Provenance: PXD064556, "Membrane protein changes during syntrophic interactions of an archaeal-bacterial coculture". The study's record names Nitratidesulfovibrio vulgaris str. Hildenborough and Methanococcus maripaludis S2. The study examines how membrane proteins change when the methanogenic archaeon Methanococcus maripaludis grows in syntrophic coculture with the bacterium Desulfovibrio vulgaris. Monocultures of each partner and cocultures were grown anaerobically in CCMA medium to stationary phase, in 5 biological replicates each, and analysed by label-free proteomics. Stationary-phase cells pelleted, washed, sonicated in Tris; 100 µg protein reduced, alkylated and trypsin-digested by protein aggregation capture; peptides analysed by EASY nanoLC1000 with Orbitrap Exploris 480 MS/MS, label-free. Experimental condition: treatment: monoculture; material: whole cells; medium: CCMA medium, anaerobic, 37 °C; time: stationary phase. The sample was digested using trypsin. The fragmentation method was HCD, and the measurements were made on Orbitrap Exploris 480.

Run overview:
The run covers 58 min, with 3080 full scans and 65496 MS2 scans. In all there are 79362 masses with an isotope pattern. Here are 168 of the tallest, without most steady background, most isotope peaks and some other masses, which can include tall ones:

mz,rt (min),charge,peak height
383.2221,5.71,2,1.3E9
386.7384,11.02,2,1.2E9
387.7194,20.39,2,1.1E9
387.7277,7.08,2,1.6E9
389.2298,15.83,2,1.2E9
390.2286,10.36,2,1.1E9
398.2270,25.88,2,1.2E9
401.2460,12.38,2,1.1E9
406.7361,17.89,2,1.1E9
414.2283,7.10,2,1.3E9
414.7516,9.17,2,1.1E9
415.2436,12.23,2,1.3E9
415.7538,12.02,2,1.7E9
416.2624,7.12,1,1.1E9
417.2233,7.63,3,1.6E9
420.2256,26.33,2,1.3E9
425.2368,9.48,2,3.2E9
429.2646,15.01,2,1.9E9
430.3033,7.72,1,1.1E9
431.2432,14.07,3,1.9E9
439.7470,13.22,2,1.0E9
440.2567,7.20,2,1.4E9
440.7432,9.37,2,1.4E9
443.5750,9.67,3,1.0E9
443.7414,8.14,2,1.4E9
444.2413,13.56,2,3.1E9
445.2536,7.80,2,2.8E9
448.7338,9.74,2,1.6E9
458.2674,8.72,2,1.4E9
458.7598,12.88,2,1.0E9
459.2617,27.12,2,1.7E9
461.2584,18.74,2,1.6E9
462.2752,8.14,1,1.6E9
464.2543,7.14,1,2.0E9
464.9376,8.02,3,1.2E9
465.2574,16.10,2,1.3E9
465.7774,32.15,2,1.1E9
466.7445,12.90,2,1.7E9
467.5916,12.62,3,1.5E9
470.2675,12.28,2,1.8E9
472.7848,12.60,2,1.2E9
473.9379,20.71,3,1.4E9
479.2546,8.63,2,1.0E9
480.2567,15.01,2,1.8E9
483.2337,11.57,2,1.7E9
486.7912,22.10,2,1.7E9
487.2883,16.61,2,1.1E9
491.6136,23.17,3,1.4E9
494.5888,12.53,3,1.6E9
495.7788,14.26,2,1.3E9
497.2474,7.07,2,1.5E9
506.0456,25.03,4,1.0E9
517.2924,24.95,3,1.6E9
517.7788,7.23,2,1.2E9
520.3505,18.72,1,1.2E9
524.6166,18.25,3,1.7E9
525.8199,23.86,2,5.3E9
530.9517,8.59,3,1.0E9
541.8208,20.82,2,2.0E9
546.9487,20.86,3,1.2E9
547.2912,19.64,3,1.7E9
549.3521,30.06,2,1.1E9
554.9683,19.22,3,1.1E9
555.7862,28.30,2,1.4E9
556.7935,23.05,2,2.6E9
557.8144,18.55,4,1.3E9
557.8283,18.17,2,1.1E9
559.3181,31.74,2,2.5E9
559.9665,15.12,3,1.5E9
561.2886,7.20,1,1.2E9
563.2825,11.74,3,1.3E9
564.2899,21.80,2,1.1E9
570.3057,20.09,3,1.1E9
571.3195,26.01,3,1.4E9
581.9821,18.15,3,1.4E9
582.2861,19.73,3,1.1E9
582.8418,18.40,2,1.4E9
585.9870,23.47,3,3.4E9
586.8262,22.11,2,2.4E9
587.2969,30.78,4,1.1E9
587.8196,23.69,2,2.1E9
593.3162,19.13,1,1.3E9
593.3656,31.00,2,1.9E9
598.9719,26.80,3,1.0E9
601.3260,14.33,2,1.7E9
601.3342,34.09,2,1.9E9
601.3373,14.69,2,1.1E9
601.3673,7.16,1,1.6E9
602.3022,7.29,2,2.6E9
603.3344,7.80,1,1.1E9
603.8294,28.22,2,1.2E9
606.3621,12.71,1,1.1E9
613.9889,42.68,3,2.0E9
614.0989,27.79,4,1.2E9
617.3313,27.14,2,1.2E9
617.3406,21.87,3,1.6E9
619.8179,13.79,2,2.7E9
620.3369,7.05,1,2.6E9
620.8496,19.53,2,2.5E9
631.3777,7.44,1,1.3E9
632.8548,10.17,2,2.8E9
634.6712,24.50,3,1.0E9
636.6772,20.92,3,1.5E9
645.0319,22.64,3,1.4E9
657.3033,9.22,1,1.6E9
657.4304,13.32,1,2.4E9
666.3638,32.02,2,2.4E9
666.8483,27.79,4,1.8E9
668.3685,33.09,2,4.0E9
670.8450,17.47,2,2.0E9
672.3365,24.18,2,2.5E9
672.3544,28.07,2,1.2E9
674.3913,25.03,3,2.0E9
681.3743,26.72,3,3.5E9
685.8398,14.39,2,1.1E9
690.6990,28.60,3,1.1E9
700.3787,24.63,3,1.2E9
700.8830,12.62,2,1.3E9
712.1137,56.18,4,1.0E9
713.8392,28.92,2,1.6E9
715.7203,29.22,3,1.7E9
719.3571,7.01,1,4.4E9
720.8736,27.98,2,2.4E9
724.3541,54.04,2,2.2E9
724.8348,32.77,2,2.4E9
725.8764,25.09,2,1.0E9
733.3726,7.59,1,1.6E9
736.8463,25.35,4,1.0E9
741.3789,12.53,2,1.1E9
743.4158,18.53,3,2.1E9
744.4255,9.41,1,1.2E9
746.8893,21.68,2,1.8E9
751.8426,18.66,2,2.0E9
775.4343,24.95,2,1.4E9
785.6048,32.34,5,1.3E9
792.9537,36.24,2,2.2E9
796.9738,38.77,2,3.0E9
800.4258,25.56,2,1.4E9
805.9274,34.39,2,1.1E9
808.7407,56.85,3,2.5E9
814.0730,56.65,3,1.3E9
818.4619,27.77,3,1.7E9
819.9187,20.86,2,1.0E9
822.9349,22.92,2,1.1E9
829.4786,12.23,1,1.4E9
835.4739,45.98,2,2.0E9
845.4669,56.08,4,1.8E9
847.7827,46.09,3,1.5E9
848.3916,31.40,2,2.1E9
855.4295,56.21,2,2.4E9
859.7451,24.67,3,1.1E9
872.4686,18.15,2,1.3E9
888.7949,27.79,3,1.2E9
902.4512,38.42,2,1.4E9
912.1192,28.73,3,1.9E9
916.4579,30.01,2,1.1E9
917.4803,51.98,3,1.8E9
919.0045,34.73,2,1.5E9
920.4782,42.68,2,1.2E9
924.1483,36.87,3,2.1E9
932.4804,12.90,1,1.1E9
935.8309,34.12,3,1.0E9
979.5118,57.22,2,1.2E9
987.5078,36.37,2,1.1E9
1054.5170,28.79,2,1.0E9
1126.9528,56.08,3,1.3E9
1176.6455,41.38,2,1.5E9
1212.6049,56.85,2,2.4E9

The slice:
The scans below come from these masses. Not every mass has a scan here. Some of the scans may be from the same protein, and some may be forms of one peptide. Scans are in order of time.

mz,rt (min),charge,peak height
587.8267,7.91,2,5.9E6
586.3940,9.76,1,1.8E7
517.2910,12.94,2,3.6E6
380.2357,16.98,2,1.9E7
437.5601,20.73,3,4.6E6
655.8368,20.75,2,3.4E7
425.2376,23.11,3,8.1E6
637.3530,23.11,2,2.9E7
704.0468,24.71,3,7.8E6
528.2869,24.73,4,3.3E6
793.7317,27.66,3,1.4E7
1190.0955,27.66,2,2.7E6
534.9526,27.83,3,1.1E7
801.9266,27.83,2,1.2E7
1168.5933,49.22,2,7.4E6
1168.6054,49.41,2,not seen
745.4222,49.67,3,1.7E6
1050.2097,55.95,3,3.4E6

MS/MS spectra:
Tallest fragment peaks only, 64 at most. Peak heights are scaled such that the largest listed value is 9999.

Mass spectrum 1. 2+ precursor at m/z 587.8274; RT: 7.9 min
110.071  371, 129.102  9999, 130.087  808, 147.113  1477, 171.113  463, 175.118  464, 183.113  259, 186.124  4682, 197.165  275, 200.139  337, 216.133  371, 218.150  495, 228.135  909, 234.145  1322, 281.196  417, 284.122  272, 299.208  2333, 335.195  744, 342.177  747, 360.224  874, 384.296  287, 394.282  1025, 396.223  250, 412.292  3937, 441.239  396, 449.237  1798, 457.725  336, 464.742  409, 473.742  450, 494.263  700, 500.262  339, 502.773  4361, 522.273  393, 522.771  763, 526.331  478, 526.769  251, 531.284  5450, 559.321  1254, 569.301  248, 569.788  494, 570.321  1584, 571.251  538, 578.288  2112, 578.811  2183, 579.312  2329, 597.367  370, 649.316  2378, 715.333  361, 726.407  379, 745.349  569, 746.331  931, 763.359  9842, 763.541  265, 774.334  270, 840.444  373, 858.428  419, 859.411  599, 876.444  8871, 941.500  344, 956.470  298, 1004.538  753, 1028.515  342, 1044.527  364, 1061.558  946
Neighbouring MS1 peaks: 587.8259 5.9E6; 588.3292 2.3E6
Peak labels:
| m/z | ion |
|---|---|
| 129.10 | y1-H2O |
| 130.09 | y1-NH3 |
| 147.11 | y1 |
| 171.11 | b2 |
| 186.12 | GK internal |
| 200.14 | IN-CO internal |
| 216.13 | y2-H2O |
| 228.14 | IN internal |
| 234.15 | y2 |
| 281.20 | b3-H2O |
| 299.21 | b3 |
| 335.20 | y3 |
| 384.30 | a4 |
| 394.28 | b4-H2O |
| 412.29 | b4 |
| 449.24 | y4 |
| 494.26 | y9-NH3(2+) |
| 502.77 | y9(2+) |
| 522.77 | y10-NH3(2+) |
| 526.33 | b5 |
| 531.28 | y10(2+) |
| 579.31 | parent-NH3(2+) |
| 597.37 | b6 |
| 649.32 | y6 |
| 745.35 | y7-H2O |
| 746.33 | y7-NH3 |
| 763.36 | y7 |
| 858.43 | y8-H2O |
| 859.41 | y8-NH3 |
| 876.44 | y8 |
| 941.50 | b9 |
| 1004.54 | y9 |
| 1044.53 | y10-NH3 |
| 1061.56 | y10 |
What it could be:
1. LGKINAENTSK (very strong, 99%)
From: a variant or close relative of 7,8-didemethyl-8-hydroxy-5-deazariboflavin synthase (cofG, Q6LYV9)

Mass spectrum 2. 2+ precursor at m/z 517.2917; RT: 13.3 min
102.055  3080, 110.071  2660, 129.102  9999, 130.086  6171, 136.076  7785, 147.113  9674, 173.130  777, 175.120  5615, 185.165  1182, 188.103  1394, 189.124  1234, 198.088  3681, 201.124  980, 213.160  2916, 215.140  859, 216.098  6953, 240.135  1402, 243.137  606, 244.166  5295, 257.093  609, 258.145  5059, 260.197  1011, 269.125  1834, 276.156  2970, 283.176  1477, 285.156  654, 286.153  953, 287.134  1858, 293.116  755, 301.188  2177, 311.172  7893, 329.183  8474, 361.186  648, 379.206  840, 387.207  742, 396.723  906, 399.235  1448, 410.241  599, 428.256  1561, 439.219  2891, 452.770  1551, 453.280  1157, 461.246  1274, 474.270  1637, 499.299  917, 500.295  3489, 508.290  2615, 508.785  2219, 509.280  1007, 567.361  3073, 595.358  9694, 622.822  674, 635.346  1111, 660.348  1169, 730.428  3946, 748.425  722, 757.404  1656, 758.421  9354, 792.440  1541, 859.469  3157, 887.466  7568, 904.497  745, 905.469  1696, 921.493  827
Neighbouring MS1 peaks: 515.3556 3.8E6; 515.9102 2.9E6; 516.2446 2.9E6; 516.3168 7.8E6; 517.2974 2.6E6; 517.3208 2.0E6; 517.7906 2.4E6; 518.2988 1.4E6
Peak labels:
| m/z | ion |
|---|---|
| 102.06 | a1 |
| 129.10 | y1-H2O |
| 130.09 | y1-NH3 |
| 136.08 | immonium Y |
| 147.11 | y1 |
| 240.14 | b4-NH3(2+) |
| 258.15 | y2-H2O |
| 269.13 | b2-NH3 |
| 276.16 | y2 |
| 286.15 | b2 |
| 293.12 | YE internal |
| 399.24 | b3 |
| 439.22 | y3 |
| 452.77 | y7(2+) |
| 567.36 | a5 |
| 595.36 | b5 |
| 635.35 | y5 |
| 730.43 | a6 |
| 748.43 | y6 |
| 758.42 | b6 |
| 859.47 | a7 |
| 887.47 | b7 |
What it could be:
1. ERLPVYEK (strong, 90%)
From: 7,8-didemethyl-8-hydroxy-5-deazariboflavin synthase (cofG, Q6LYV9)

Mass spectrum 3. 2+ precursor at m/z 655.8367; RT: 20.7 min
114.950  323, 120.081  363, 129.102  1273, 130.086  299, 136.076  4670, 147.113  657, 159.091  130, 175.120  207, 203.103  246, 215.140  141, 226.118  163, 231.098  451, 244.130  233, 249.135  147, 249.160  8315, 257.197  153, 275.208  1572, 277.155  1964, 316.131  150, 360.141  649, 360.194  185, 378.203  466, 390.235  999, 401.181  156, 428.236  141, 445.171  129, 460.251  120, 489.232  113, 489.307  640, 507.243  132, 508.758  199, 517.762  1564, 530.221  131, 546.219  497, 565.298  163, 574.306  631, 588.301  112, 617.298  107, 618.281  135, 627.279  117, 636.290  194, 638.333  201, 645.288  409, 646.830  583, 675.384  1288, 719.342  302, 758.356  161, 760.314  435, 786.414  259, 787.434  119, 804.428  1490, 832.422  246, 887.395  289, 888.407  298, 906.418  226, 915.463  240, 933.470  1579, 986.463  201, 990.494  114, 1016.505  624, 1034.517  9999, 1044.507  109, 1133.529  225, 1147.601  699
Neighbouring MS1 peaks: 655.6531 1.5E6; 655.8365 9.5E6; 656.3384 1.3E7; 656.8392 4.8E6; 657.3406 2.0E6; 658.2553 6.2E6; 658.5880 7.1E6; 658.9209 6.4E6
Peak labels:
| m/z | ion |
|---|---|
| 129.10 | y1-H2O |
| 130.09 | y1-NH3 |
| 136.08 | immonium Y |
| 147.11 | y1 |
| 159.09 | immonium W |
| 203.10 | TE-CO internal |
| 215.14 | IT internal |
| 231.10 | TE internal |
| 244.13 | DK internal |
| 249.16 | a2 |
| 257.20 | y2-H2O |
| 275.21 | y2 |
| 277.16 | b2 |
| 316.13 | EW internal |
| 360.14 | TEE internal |
| 360.19 | b3-H2O |
| 378.20 | b3 |
| 390.24 | y3 |
| 401.18 | WVD internal |
| 445.17 | EEW internal |
| 489.23 | b4-H2O |
| 489.31 | y4 |
| 507.24 | b4 |
| 508.76 | y8-H2O(2+) |
| 517.76 | y8(2+) |
| 530.22 | EWVD internal |
| 546.22 | TEEW internal |
| 565.30 | y9-H2O(2+) |
| 574.31 | y9(2+) |
| 618.28 | b5-H2O |
| 636.29 | b5 |
| 646.83 | parent-H2O(2+) |
| 675.38 | y5 |
| 786.41 | y6-H2O |
| 804.43 | y6 |
| 915.46 | y7-H2O |
| 933.47 | y7 |
| 1016.51 | y8-H2O |
| 1034.52 | y8 |
| 1147.60 | y9 |
What it could be:
1. YITEEWVDKK (very strong, 99%)
From: 7,8-didemethyl-8-hydroxy-5-deazariboflavin synthase (cofG, Q6LYV9)

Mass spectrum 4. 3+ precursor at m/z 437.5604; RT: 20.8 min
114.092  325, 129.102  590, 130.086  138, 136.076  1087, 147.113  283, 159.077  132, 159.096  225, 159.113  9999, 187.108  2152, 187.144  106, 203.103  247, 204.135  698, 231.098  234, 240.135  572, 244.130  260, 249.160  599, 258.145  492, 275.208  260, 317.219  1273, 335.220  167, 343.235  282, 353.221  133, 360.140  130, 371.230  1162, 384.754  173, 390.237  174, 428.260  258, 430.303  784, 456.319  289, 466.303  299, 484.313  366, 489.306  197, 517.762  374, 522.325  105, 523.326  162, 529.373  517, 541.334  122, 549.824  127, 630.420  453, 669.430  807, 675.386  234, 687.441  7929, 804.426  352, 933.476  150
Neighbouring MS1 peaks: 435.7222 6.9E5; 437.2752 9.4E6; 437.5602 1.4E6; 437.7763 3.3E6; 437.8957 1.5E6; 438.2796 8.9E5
Same neutral mass as scan 3, in a different charge state and at about the same time. Recurring here: that scan's y1, y2, y3, y4, y5, y6, y7 and y8(2+).
Peak labels:
| m/z | ion |
|---|---|
| 129.10 | y1-H2O |
| 130.09 | y1-NH3 |
| 136.08 | immonium Y |
| 147.11 | y1 |
| 187.11 | y3-NH3(2+) |
| 249.16 | a2 |
| 275.21 | y2 |
| 390.24 | y3 |
| 489.31 | y4 |
| 517.76 | y8(2+) |
| 675.39 | y5 |
| 804.43 | y6 |
| 933.48 | y7 |
What it could be:
1. YITEEWVDKK (very strong, 99%)
From: 7,8-didemethyl-8-hydroxy-5-deazariboflavin synthase (cofG, Q6LYV9)
Likely interfering peptide: SVGTVILGK (2+), giving y2 204.14, b3 244.13, y3 317.22, y4 430.30, y5 529.37, y6 630.42, y7 687.44

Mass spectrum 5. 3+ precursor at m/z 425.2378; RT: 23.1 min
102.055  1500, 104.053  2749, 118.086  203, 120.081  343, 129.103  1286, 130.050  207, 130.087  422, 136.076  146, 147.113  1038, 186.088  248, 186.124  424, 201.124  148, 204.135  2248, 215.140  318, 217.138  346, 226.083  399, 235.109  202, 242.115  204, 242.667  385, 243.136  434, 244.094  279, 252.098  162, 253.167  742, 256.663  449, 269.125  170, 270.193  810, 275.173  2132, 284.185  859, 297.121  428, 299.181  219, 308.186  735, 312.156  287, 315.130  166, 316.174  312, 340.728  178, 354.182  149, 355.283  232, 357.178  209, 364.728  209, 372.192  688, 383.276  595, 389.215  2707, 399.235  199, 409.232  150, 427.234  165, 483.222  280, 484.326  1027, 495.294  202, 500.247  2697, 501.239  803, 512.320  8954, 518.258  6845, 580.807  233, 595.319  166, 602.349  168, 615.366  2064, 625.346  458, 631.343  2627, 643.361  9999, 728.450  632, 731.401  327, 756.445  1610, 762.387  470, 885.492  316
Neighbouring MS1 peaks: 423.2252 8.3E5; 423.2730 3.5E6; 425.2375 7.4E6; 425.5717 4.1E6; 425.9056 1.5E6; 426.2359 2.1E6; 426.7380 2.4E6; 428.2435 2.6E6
Peak labels:
| m/z | ion |
|---|---|
| 102.06 | immonium E |
| 104.05 | immonium M |
| 129.10 | y1-H2O |
| 130.09 | y1-NH3 |
| 147.11 | y1 |
| 186.09 | NA internal |
| 186.12 | y2-H2O |
| 204.14 | y2 |
| 215.14 | IE-CO internal |
| 226.08 | EN-H2O internal |
| 243.14 | IE internal |
| 244.09 | EN internal |
| 253.17 | b2-NH3 |
| 256.66 | b4(2+) |
| 270.19 | b2 |
| 275.17 | y3 |
| 297.12 | ENA-H2O internal |
| 315.13 | ENA internal |
| 316.17 | y6(2+) |
| 355.28 | a3 |
| 357.18 | IEN internal |
| 372.19 | y4-NH3 |
| 383.28 | b3 |
| 389.22 | y4 |
| 399.24 | RIE internal |
| 484.33 | a4 |
| 495.29 | b4-NH3 |
| 500.25 | y5-H2O |
| 512.32 | b4 |
| 518.26 | y5 |
| 580.81 | y10(2+) |
| 615.37 | a5 |
| 625.35 | b5-H2O |
| 631.34 | y6 |
| 643.36 | b5 |
| 728.45 | a6 |
| 756.45 | b6 |
| 762.39 | y7 |
| 885.49 | b7 |
What it could be:
1. LRIEMIENAGK (very strong, 99%)
From: 7,8-didemethyl-8-hydroxy-5-deazariboflavin synthase (cofG, Q6LYV9)

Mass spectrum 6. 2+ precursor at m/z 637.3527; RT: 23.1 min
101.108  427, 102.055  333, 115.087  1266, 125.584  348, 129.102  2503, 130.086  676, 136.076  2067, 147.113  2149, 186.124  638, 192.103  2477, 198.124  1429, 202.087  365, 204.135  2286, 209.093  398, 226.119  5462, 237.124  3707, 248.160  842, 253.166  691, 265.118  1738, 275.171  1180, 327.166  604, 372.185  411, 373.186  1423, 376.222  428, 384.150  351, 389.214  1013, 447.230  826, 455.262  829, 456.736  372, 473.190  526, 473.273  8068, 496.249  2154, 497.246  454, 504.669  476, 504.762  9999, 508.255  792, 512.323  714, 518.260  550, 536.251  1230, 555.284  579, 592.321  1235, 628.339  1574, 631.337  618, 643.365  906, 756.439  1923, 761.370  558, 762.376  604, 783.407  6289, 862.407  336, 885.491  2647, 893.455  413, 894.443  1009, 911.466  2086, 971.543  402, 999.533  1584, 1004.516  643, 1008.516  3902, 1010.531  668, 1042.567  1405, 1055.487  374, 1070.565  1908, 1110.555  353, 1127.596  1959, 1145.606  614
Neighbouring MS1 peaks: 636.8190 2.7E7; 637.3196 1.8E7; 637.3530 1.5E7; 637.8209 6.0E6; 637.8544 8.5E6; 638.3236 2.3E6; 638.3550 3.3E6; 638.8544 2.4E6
Same neutral mass as scan 5, at another charge and at about the same time. Shared peaks include that scan's b7, y1, y2, y3, y4, y5, y6 and y7.
Peak labels:
| m/z | ion |
|---|---|
| 101.11 | immonium K |
| 102.06 | immonium E |
| 129.10 | y1-H2O |
| 130.09 | y1-NH3 |
| 147.11 | y1 |
| 186.12 | y2-H2O |
| 204.14 | y2 |
| 253.17 | b2-NH3 |
| 275.17 | y3 |
| 372.19 | y4-NH3 |
| 373.19 | y7-NH3(2+) |
| 389.21 | y4 |
| 512.32 | b4 |
| 518.26 | y5 |
| 555.28 | b10-H2O(2+) |
| 628.34 | parent-H2O(2+) |
| 631.34 | y6 |
| 643.37 | b5 |
| 756.44 | b6 |
| 762.38 | y7 |
| 885.49 | b7 |
| 971.54 | a8 |
| 999.53 | b8 |
| 1004.52 | y9 |
| 1070.57 | b9 |
| 1110.56 | b10-NH3 |
| 1127.60 | b10 |
What it could be:
1. LRIEMIENAGK (very strong, 99%)
From: 7,8-didemethyl-8-hydroxy-5-deazariboflavin synthase (cofG, Q6LYV9)

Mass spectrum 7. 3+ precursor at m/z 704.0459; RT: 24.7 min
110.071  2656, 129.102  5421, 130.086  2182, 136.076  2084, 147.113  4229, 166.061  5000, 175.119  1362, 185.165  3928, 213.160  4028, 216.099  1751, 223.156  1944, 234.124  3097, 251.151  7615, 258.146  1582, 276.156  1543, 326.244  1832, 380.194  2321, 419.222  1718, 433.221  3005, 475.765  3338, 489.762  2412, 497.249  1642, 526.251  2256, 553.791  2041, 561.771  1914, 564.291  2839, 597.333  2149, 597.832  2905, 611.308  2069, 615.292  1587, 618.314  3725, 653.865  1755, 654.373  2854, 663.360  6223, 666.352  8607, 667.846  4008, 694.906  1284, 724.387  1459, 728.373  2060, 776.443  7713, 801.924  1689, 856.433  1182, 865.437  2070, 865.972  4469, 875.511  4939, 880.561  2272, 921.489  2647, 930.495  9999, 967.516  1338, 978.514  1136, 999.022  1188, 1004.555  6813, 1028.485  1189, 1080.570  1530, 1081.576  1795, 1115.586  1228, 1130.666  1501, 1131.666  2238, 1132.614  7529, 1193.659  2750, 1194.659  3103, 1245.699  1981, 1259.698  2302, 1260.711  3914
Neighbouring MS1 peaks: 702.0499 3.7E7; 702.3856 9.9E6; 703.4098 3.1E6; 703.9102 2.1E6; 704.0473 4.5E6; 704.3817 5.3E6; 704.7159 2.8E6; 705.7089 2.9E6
Peak labels:
| m/z | ion |
|---|---|
| 110.07 | immonium H |
| 136.08 | immonium Y |
| 175.12 | y1 |
| 223.16 | a2 |
| 251.15 | b2 |
| 258.15 | EK internal |
| 380.19 | b3 |
| 433.22 | b7(2+) |
| 489.76 | b8(2+) |
| 553.79 | b9(2+) |
| 564.29 | y4 |
| 618.31 | b10(2+) |
| 663.36 | y5 |
| 666.35 | y16(3+) |
| 667.85 | b11(2+) |
| 724.39 | b12(2+) |
| 728.37 | b6 |
| 776.44 | y6 |
| 801.92 | y13(2+) |
| 865.44 | b7 |
| 865.97 | y14(2+) |
| 875.51 | y7 |
| 921.49 | y15-H2O(2+) |
| 930.50 | y15(2+) |
| 978.51 | b8 |
| 999.02 | y16(2+) |
| 1004.56 | y8 |
| 1115.59 | y9-NH3 |
| 1132.61 | y9 |
| 1245.70 | y10 |
What it could be:
1. IHEKYGHIQEVIVQNFR (very strong, 99%)
From: 7,8-didemethyl-8-hydroxy-5-deazariboflavin synthase (cofG, Q6LYV9)
Likely interfering peptide: VLLIIRGDSYEK (2+), giving y1 147.11, b2 213.16, y2 276.16, b3 326.24, y4 526.25, b8 880.56, y9 1080.57, b10 1130.67, y10 1193.66, b11 1259.70

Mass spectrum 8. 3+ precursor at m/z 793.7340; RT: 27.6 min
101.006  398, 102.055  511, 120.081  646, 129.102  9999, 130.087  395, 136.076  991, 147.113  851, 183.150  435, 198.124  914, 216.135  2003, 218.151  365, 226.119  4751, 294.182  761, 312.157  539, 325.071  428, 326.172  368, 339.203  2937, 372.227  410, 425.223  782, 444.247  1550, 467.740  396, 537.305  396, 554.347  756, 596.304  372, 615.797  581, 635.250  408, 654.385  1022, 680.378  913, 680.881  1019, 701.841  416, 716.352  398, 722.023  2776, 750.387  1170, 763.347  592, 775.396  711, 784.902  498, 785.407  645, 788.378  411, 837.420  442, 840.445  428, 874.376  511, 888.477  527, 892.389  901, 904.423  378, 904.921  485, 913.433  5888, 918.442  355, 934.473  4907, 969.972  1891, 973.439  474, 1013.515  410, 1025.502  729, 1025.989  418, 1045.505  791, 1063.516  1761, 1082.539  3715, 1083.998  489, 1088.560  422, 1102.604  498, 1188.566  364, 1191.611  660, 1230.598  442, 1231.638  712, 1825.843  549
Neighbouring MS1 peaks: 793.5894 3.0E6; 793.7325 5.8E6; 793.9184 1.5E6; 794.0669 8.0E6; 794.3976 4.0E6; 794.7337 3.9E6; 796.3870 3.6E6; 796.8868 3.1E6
Peak labels:
| m/z | ion |
|---|---|
| 102.06 | immonium E |
| 120.08 | immonium F |
| 129.10 | y1-H2O |
| 130.09 | y1-NH3 |
| 136.08 | immonium Y |
| 147.11 | y1 |
| 198.12 | b2-H2O |
| 216.14 | b2 |
| 226.12 | PQ internal |
| 294.18 | y2 |
| 326.17 | PVE internal |
| 339.20 | PQI internal |
| 425.22 | y3 |
| 467.74 | y8(2+) |
| 537.31 | b5-NH3 |
| 596.30 | y10(2+) |
| 635.25 | PMENY internal |
| 722.02 | y18(3+) |
| 750.39 | y6 |
| 763.35 | PMENYK internal |
| 837.42 | y7 |
| 904.42 | y15-H2O(2+) |
| 904.92 | y15-NH3(2+) |
| 913.43 | y15(2+) |
| 934.47 | y8 |
| 969.97 | y16(2+) |
| 1025.50 | b9 |
| 1045.51 | y9-H2O |
| 1063.52 | y9 |
| 1082.54 | y18(2+) |
| 1188.57 | b10 |
| 1191.61 | y10 |
| 1825.84 | y15 |
What it could be:
1. SKPQIPMENYKEPSPVEMFK (very strong, 99%)
From: 7,8-didemethyl-8-hydroxy-5-deazariboflavin synthase (cofG, Q6LYV9)

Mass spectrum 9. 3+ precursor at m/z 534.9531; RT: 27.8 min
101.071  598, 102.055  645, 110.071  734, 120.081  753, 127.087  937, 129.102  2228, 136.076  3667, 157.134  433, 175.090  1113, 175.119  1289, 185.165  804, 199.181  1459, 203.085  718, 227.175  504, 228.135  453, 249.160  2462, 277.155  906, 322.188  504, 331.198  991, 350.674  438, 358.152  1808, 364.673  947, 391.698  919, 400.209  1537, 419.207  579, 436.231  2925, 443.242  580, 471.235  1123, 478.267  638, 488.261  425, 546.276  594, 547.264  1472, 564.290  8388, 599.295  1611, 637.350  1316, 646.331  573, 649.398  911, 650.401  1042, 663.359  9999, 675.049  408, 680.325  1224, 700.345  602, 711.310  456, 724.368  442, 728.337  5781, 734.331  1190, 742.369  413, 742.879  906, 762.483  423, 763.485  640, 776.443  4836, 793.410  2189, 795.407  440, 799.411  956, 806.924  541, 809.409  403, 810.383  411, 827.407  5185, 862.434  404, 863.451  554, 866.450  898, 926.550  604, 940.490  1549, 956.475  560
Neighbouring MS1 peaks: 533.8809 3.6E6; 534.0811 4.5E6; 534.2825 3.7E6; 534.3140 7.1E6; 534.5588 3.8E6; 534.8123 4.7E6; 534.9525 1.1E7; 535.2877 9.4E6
Against scan 7, this peptide measures about 507.28 Da lighter. Shared peaks include that scan's y1, y4, y5 and y6. Shifted by that mass, divided by the ion's charge: scan 7's b7 to 358.15 (b3 here), b8 to 471.24 (b4 here), b10(2+) to 364.67 (b6(2+) here).
Peak labels:
| m/z | ion |
|---|---|
| 101.07 | immonium Q |
| 102.06 | immonium E |
| 110.07 | immonium H |
| 120.08 | immonium F |
| 136.08 | immonium Y |
| 175.12 | y1 |
| 228.14 | VQ internal |
| 322.19 | y2 |
| 358.15 | b3 |
| 364.67 | b6(2+) |
| 419.21 | y3-NH3 |
| 436.23 | y3 |
| 443.24 | a4 |
| 471.24 | b4 |
| 546.28 | y4-H2O |
| 547.26 | y4-NH3 |
| 564.29 | y4 |
| 599.30 | b5 |
| 646.33 | y5-NH3 |
| 663.36 | y5 |
| 700.35 | a6 |
| 711.31 | b6-NH3 |
| 728.34 | b6 |
| 776.44 | y6 |
| 799.41 | a7 |
| 810.38 | b7-NH3 |
| 827.41 | b7 |
| 940.49 | b8 |
What it could be:
1. YGHIQEVIVQNFR (very strong, 99%)
From: 7,8-didemethyl-8-hydroxy-5-deazariboflavin synthase (cofG, Q6LYV9)

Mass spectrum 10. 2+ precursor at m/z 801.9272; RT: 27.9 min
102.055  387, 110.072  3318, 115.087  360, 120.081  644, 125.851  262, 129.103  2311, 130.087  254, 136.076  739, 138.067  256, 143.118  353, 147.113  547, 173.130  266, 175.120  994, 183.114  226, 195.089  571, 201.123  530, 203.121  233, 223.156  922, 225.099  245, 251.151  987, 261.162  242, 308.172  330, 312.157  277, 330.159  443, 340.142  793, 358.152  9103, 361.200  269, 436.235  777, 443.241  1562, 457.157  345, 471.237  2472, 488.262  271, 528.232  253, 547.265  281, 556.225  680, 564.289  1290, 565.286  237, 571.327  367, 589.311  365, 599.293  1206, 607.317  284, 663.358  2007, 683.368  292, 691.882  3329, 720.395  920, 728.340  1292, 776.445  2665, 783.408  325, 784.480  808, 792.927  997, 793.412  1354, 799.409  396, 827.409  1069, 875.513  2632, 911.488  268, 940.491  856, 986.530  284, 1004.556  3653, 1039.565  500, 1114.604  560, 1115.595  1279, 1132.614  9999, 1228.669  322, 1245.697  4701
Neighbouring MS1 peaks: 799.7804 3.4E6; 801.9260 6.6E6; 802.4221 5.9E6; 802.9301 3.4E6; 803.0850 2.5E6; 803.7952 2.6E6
The same neutral mass as scan 9, at another charge and at about the same time. Recurring here: that scan's b6, b7, b8, y1, y3, y4, y5 and y6.
Peak labels:
| m/z | ion |
|---|---|
| 102.06 | immonium E |
| 110.07 | immonium H |
| 120.08 | immonium F |
| 136.08 | immonium Y |
| 175.12 | y1 |
| 195.09 | GH internal |
| 223.16 | HI-CO internal |
| 251.15 | HI internal |
| 308.17 | GHI internal |
| 330.16 | a3 |
| 340.14 | b3-H2O |
| 358.15 | b3 |
| 436.24 | y3 |
| 443.24 | a4 |
| 471.24 | b4 |
| 547.27 | y4-NH3 |
| 564.29 | y4 |
| 599.29 | b5 |
| 663.36 | y5 |
| 683.37 | y11-NH3(2+) |
| 691.88 | y11(2+) |
| 720.40 | y12(2+) |
| 728.34 | b6 |
| 776.45 | y6 |
| 792.93 | parent-H2O(2+) |
| 793.41 | parent-NH3(2+) |
| 799.41 | a7 |
| 827.41 | b7 |
| 875.51 | y7 |
| 940.49 | b8 |
| 1004.56 | y8 |
| 1039.57 | b9 |
| 1114.60 | y9-H2O |
| 1115.60 | y9-NH3 |
| 1132.61 | y9 |
| 1228.67 | y10-NH3 |
| 1245.70 | y10 |
What it could be:
1. YGHIQEVIVQNFR (very strong, 99%)
From: 7,8-didemethyl-8-hydroxy-5-deazariboflavin synthase (cofG, Q6LYV9)

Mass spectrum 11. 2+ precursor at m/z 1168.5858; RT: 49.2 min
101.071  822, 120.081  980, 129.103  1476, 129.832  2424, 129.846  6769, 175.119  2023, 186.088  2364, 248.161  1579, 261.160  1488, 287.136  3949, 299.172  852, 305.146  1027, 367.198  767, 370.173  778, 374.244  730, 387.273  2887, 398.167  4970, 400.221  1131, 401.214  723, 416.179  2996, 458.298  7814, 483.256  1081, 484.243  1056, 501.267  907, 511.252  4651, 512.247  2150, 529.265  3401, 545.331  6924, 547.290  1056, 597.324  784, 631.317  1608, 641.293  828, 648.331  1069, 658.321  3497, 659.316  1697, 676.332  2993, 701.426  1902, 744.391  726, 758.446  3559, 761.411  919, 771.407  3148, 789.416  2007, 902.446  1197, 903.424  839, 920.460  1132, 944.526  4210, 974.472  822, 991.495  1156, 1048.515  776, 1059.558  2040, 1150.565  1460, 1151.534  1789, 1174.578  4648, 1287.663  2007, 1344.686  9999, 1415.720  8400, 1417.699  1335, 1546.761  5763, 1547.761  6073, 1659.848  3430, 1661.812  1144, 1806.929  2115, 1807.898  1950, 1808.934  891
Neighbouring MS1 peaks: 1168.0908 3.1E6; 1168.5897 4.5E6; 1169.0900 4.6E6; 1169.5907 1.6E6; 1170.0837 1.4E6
Peak labels:
| m/z | ion |
|---|---|
| 101.07 | immonium Q |
| 120.08 | immonium F |
| 129.10 | y1-H2O |
| 186.09 | GQ internal |
| 248.16 | y2 |
| 261.16 | LF internal |
| 287.14 | TGQ internal |
| 299.17 | GQL internal |
| 374.24 | LFL internal |
| 398.17 | b4-H2O |
| 400.22 | TGQL internal |
| 416.18 | b4 |
| 458.30 | y4 |
| 501.27 | a5 |
| 511.25 | b5-H2O |
| 529.27 | b5 |
| 545.33 | y5 |
| 658.32 | b6-H2O |
| 676.33 | b6 |
| 701.43 | y7 |
| 758.45 | y8 |
| 771.41 | b7-H2O |
| 789.42 | b7 |
| 902.45 | b8-H2O |
| 903.42 | b8-NH3 |
| 920.46 | b8 |
| 944.53 | y9 |
| 974.47 | b9-NH3 |
| 991.50 | b9 |
| 1048.52 | b10 |
| 1059.56 | y10 |
| 1174.58 | y11 |
| 1287.66 | y12 |
| 1344.69 | y13 |
| 1415.72 | y14 |
| 1546.76 | y15 |
| 1547.76 | y15 M+1 |
| 1659.85 | y16 |
| 1806.93 | y17 |
What it could be:
1. ETGQLFLMAGIDDWGGVSPLTK as its M+1 isotope (very strong, 99%)
From: 7,8-didemethyl-8-hydroxy-5-deazariboflavin synthase (cofG, Q6LYV9)

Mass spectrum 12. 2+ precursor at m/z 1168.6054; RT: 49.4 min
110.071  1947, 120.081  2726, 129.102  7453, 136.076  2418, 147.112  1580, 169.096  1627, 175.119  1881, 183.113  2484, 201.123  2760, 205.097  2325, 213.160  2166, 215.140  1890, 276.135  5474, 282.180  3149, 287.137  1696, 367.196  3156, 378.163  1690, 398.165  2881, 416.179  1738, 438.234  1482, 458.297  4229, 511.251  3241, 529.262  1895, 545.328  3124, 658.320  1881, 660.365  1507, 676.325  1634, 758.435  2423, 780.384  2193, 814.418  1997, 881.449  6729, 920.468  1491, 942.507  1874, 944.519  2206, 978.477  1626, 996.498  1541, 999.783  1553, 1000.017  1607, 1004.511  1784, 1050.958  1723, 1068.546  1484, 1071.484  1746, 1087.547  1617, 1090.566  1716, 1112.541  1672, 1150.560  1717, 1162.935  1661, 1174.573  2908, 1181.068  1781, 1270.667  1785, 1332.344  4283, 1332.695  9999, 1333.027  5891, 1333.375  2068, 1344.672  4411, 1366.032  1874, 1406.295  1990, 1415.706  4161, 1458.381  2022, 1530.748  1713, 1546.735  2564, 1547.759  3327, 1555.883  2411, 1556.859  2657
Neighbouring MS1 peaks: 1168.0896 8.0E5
Peak labels:
| m/z | ion |
|---|---|
| 120.08 | immonium F |
| 129.10 | y1-H2O |
| 147.11 | y1 |
| 287.14 | TGQ internal |
| 398.17 | b4-H2O |
| 416.18 | b4 |
| 458.30 | y4 |
| 511.25 | b5-H2O |
| 529.26 | b5 |
| 545.33 | y5 |
| 658.32 | b6-H2O |
| 676.33 | b6 |
| 758.44 | y8 |
| 920.47 | b8 |
| 944.52 | y9 |
| 1174.57 | y11 |
| 1344.67 | y13 |
| 1415.71 | y14 |
| 1546.74 | y15 |
What it could be:
1. ETGQLFLMAGIDDWGGVSPLTK as its M+1 isotope (strong, 90%)
From: 7,8-didemethyl-8-hydroxy-5-deazariboflavin synthase (cofG, Q6LYV9)

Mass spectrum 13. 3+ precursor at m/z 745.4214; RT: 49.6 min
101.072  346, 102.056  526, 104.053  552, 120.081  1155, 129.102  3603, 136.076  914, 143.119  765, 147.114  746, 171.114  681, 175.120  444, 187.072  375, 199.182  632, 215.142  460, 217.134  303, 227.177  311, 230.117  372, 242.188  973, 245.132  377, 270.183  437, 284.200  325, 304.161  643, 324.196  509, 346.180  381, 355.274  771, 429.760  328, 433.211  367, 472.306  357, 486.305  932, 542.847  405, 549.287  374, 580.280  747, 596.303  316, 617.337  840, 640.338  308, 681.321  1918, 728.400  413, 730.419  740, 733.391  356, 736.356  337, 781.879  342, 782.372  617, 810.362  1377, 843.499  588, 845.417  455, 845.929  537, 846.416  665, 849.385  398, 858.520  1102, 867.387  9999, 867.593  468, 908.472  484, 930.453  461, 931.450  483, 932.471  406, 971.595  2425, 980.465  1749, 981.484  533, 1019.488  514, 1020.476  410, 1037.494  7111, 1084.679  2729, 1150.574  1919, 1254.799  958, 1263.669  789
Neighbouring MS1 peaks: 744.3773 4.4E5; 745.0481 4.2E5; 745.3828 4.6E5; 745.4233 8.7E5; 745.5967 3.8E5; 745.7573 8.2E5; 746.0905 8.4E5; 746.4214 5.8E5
Peak labels:
| m/z | ion |
|---|---|
| 102.06 | immonium E |
| 120.08 | immonium F |
| 143.12 | GI-CO internal |
| 171.11 | GI internal |
| 175.12 | y1 |
| 187.07 | GE internal |
| 199.18 | IL-CO internal |
| 217.13 | PF-CO internal |
| 227.18 | IL internal |
| 242.19 | b2 |
| 245.13 | PF internal |
| 284.20 | GIL internal |
| 304.16 | y2 |
| 346.18 | PFT internal |
| 355.27 | b3 |
| 429.76 | b8(2+) |
| 433.21 | y3 |
| 486.31 | b9(2+) |
| 542.85 | b10(2+) |
| 580.28 | y4 |
| 617.34 | PFTTGI internal |
| 681.32 | y5 |
| 810.36 | y6 |
| 849.39 | y7-H2O |
| 858.52 | b8 |
| 867.39 | y7 |
| 971.60 | b9 |
| 980.47 | y8 |
| 1019.49 | y9-H2O |
| 1020.48 | y9-NH3 |
| 1037.49 | y9 |
| 1084.68 | b10 |
| 1150.57 | y10 |
| 1254.80 | b12 |
| 1263.67 | y11 |
What it could be:
1. LKIPFTTGILIGIGETFEER (very strong, 99%)
From: 7,8-didemethyl-8-hydroxy-5-deazariboflavin synthase (cofG, Q6LYV9)

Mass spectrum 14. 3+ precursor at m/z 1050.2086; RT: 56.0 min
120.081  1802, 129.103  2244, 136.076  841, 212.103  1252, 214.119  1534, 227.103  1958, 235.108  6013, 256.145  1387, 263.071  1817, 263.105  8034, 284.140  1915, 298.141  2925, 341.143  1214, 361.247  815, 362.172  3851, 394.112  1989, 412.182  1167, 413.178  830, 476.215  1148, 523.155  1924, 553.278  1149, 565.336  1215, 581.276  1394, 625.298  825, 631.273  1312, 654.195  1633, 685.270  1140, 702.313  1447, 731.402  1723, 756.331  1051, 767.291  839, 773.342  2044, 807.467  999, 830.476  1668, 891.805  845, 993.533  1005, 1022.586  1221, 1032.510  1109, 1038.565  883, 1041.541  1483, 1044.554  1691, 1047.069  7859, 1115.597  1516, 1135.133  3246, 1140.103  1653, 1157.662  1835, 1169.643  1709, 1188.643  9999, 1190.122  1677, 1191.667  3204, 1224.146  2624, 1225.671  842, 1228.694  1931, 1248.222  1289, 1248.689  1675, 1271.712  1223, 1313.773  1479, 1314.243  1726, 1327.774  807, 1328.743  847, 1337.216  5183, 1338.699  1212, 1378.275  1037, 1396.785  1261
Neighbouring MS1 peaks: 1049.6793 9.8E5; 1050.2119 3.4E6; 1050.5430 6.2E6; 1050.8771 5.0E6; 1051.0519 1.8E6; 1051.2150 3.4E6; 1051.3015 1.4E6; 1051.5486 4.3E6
Peak labels:
| m/z | ion |
|---|---|
| 120.08 | immonium F |
| 129.10 | y1-H2O |
| 212.10 | NP internal |
| 214.12 | VN internal |
| 227.10 | PE internal |
| 235.11 | a2 |
| 256.15 | PW-CO internal |
| 263.11 | b2 |
| 284.14 | PW internal |
| 298.14 | PEA internal |
| 361.25 | y3 |
| 362.17 | b3 |
| 412.18 | NPEA internal |
| 476.22 | b4 |
| 565.34 | y5 |
| 581.28 | PEAPW internal |
| 685.27 | b6-NH3 |
| 702.31 | b6 |
| 756.33 | b7-NH3 |
| 773.34 | b7 |
| 807.47 | y7 |
| 1022.59 | y9 |
| 1038.57 | y18-NH3(2+) |
| 1047.07 | y18(2+) |
| 1140.10 | y19(2+) |
| 1169.64 | y10 |
| 1188.64 | y20(2+) |
| 1224.15 | y21(2+) |
| 1337.22 | y23(2+) |
| 1396.79 | y12 |
What it could be:
1. DFVNPEAPWPDIEELNIFSKELGFTLK (very strong, 99%)
From: 7,8-didemethyl-8-hydroxy-5-deazariboflavin synthase (cofG, Q6LYV9)

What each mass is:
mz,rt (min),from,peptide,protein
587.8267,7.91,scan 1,LGKINAENTSK,a variant or close relative of cofG
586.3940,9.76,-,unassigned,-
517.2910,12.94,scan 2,ERLPVYEK,cofG
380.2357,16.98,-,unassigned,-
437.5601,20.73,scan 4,YITEEWVDKK,cofG
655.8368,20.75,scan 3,YITEEWVDKK,cofG
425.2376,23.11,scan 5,LRIEMIENAGK,cofG
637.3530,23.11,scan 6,LRIEMIENAGK,cofG
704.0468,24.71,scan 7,IHEKYGHIQEVIVQNFR,cofG
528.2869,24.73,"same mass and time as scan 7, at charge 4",IHEKYGHIQEVIVQNFR,cofG
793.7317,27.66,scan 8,SKPQIPMENYKEPSPVEMFK,cofG
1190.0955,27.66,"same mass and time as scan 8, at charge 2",SKPQIPMENYKEPSPVEMFK,cofG
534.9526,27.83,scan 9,YGHIQEVIVQNFR,cofG
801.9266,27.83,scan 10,YGHIQEVIVQNFR,cofG
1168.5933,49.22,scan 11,ETGQLFLMAGIDDWGGVSPLTK as its M+1 isotope,cofG
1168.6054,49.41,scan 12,ETGQLFLMAGIDDWGGVSPLTK as its M+1 isotope,cofG
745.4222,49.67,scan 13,LKIPFTTGILIGIGETFEER,cofG
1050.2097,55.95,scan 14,DFVNPEAPWPDIEELNIFSKELGFTLK,cofG

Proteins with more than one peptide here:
- Scans 1, 2, 3, 4, 5, 6, 7, 8, 9, 10, 11, 12, 13 and 14: 10 peptides of 7,8-didemethyl-8-hydroxy-5-deazariboflavin synthase (cofG, Q6LYV9) or of its close relatives.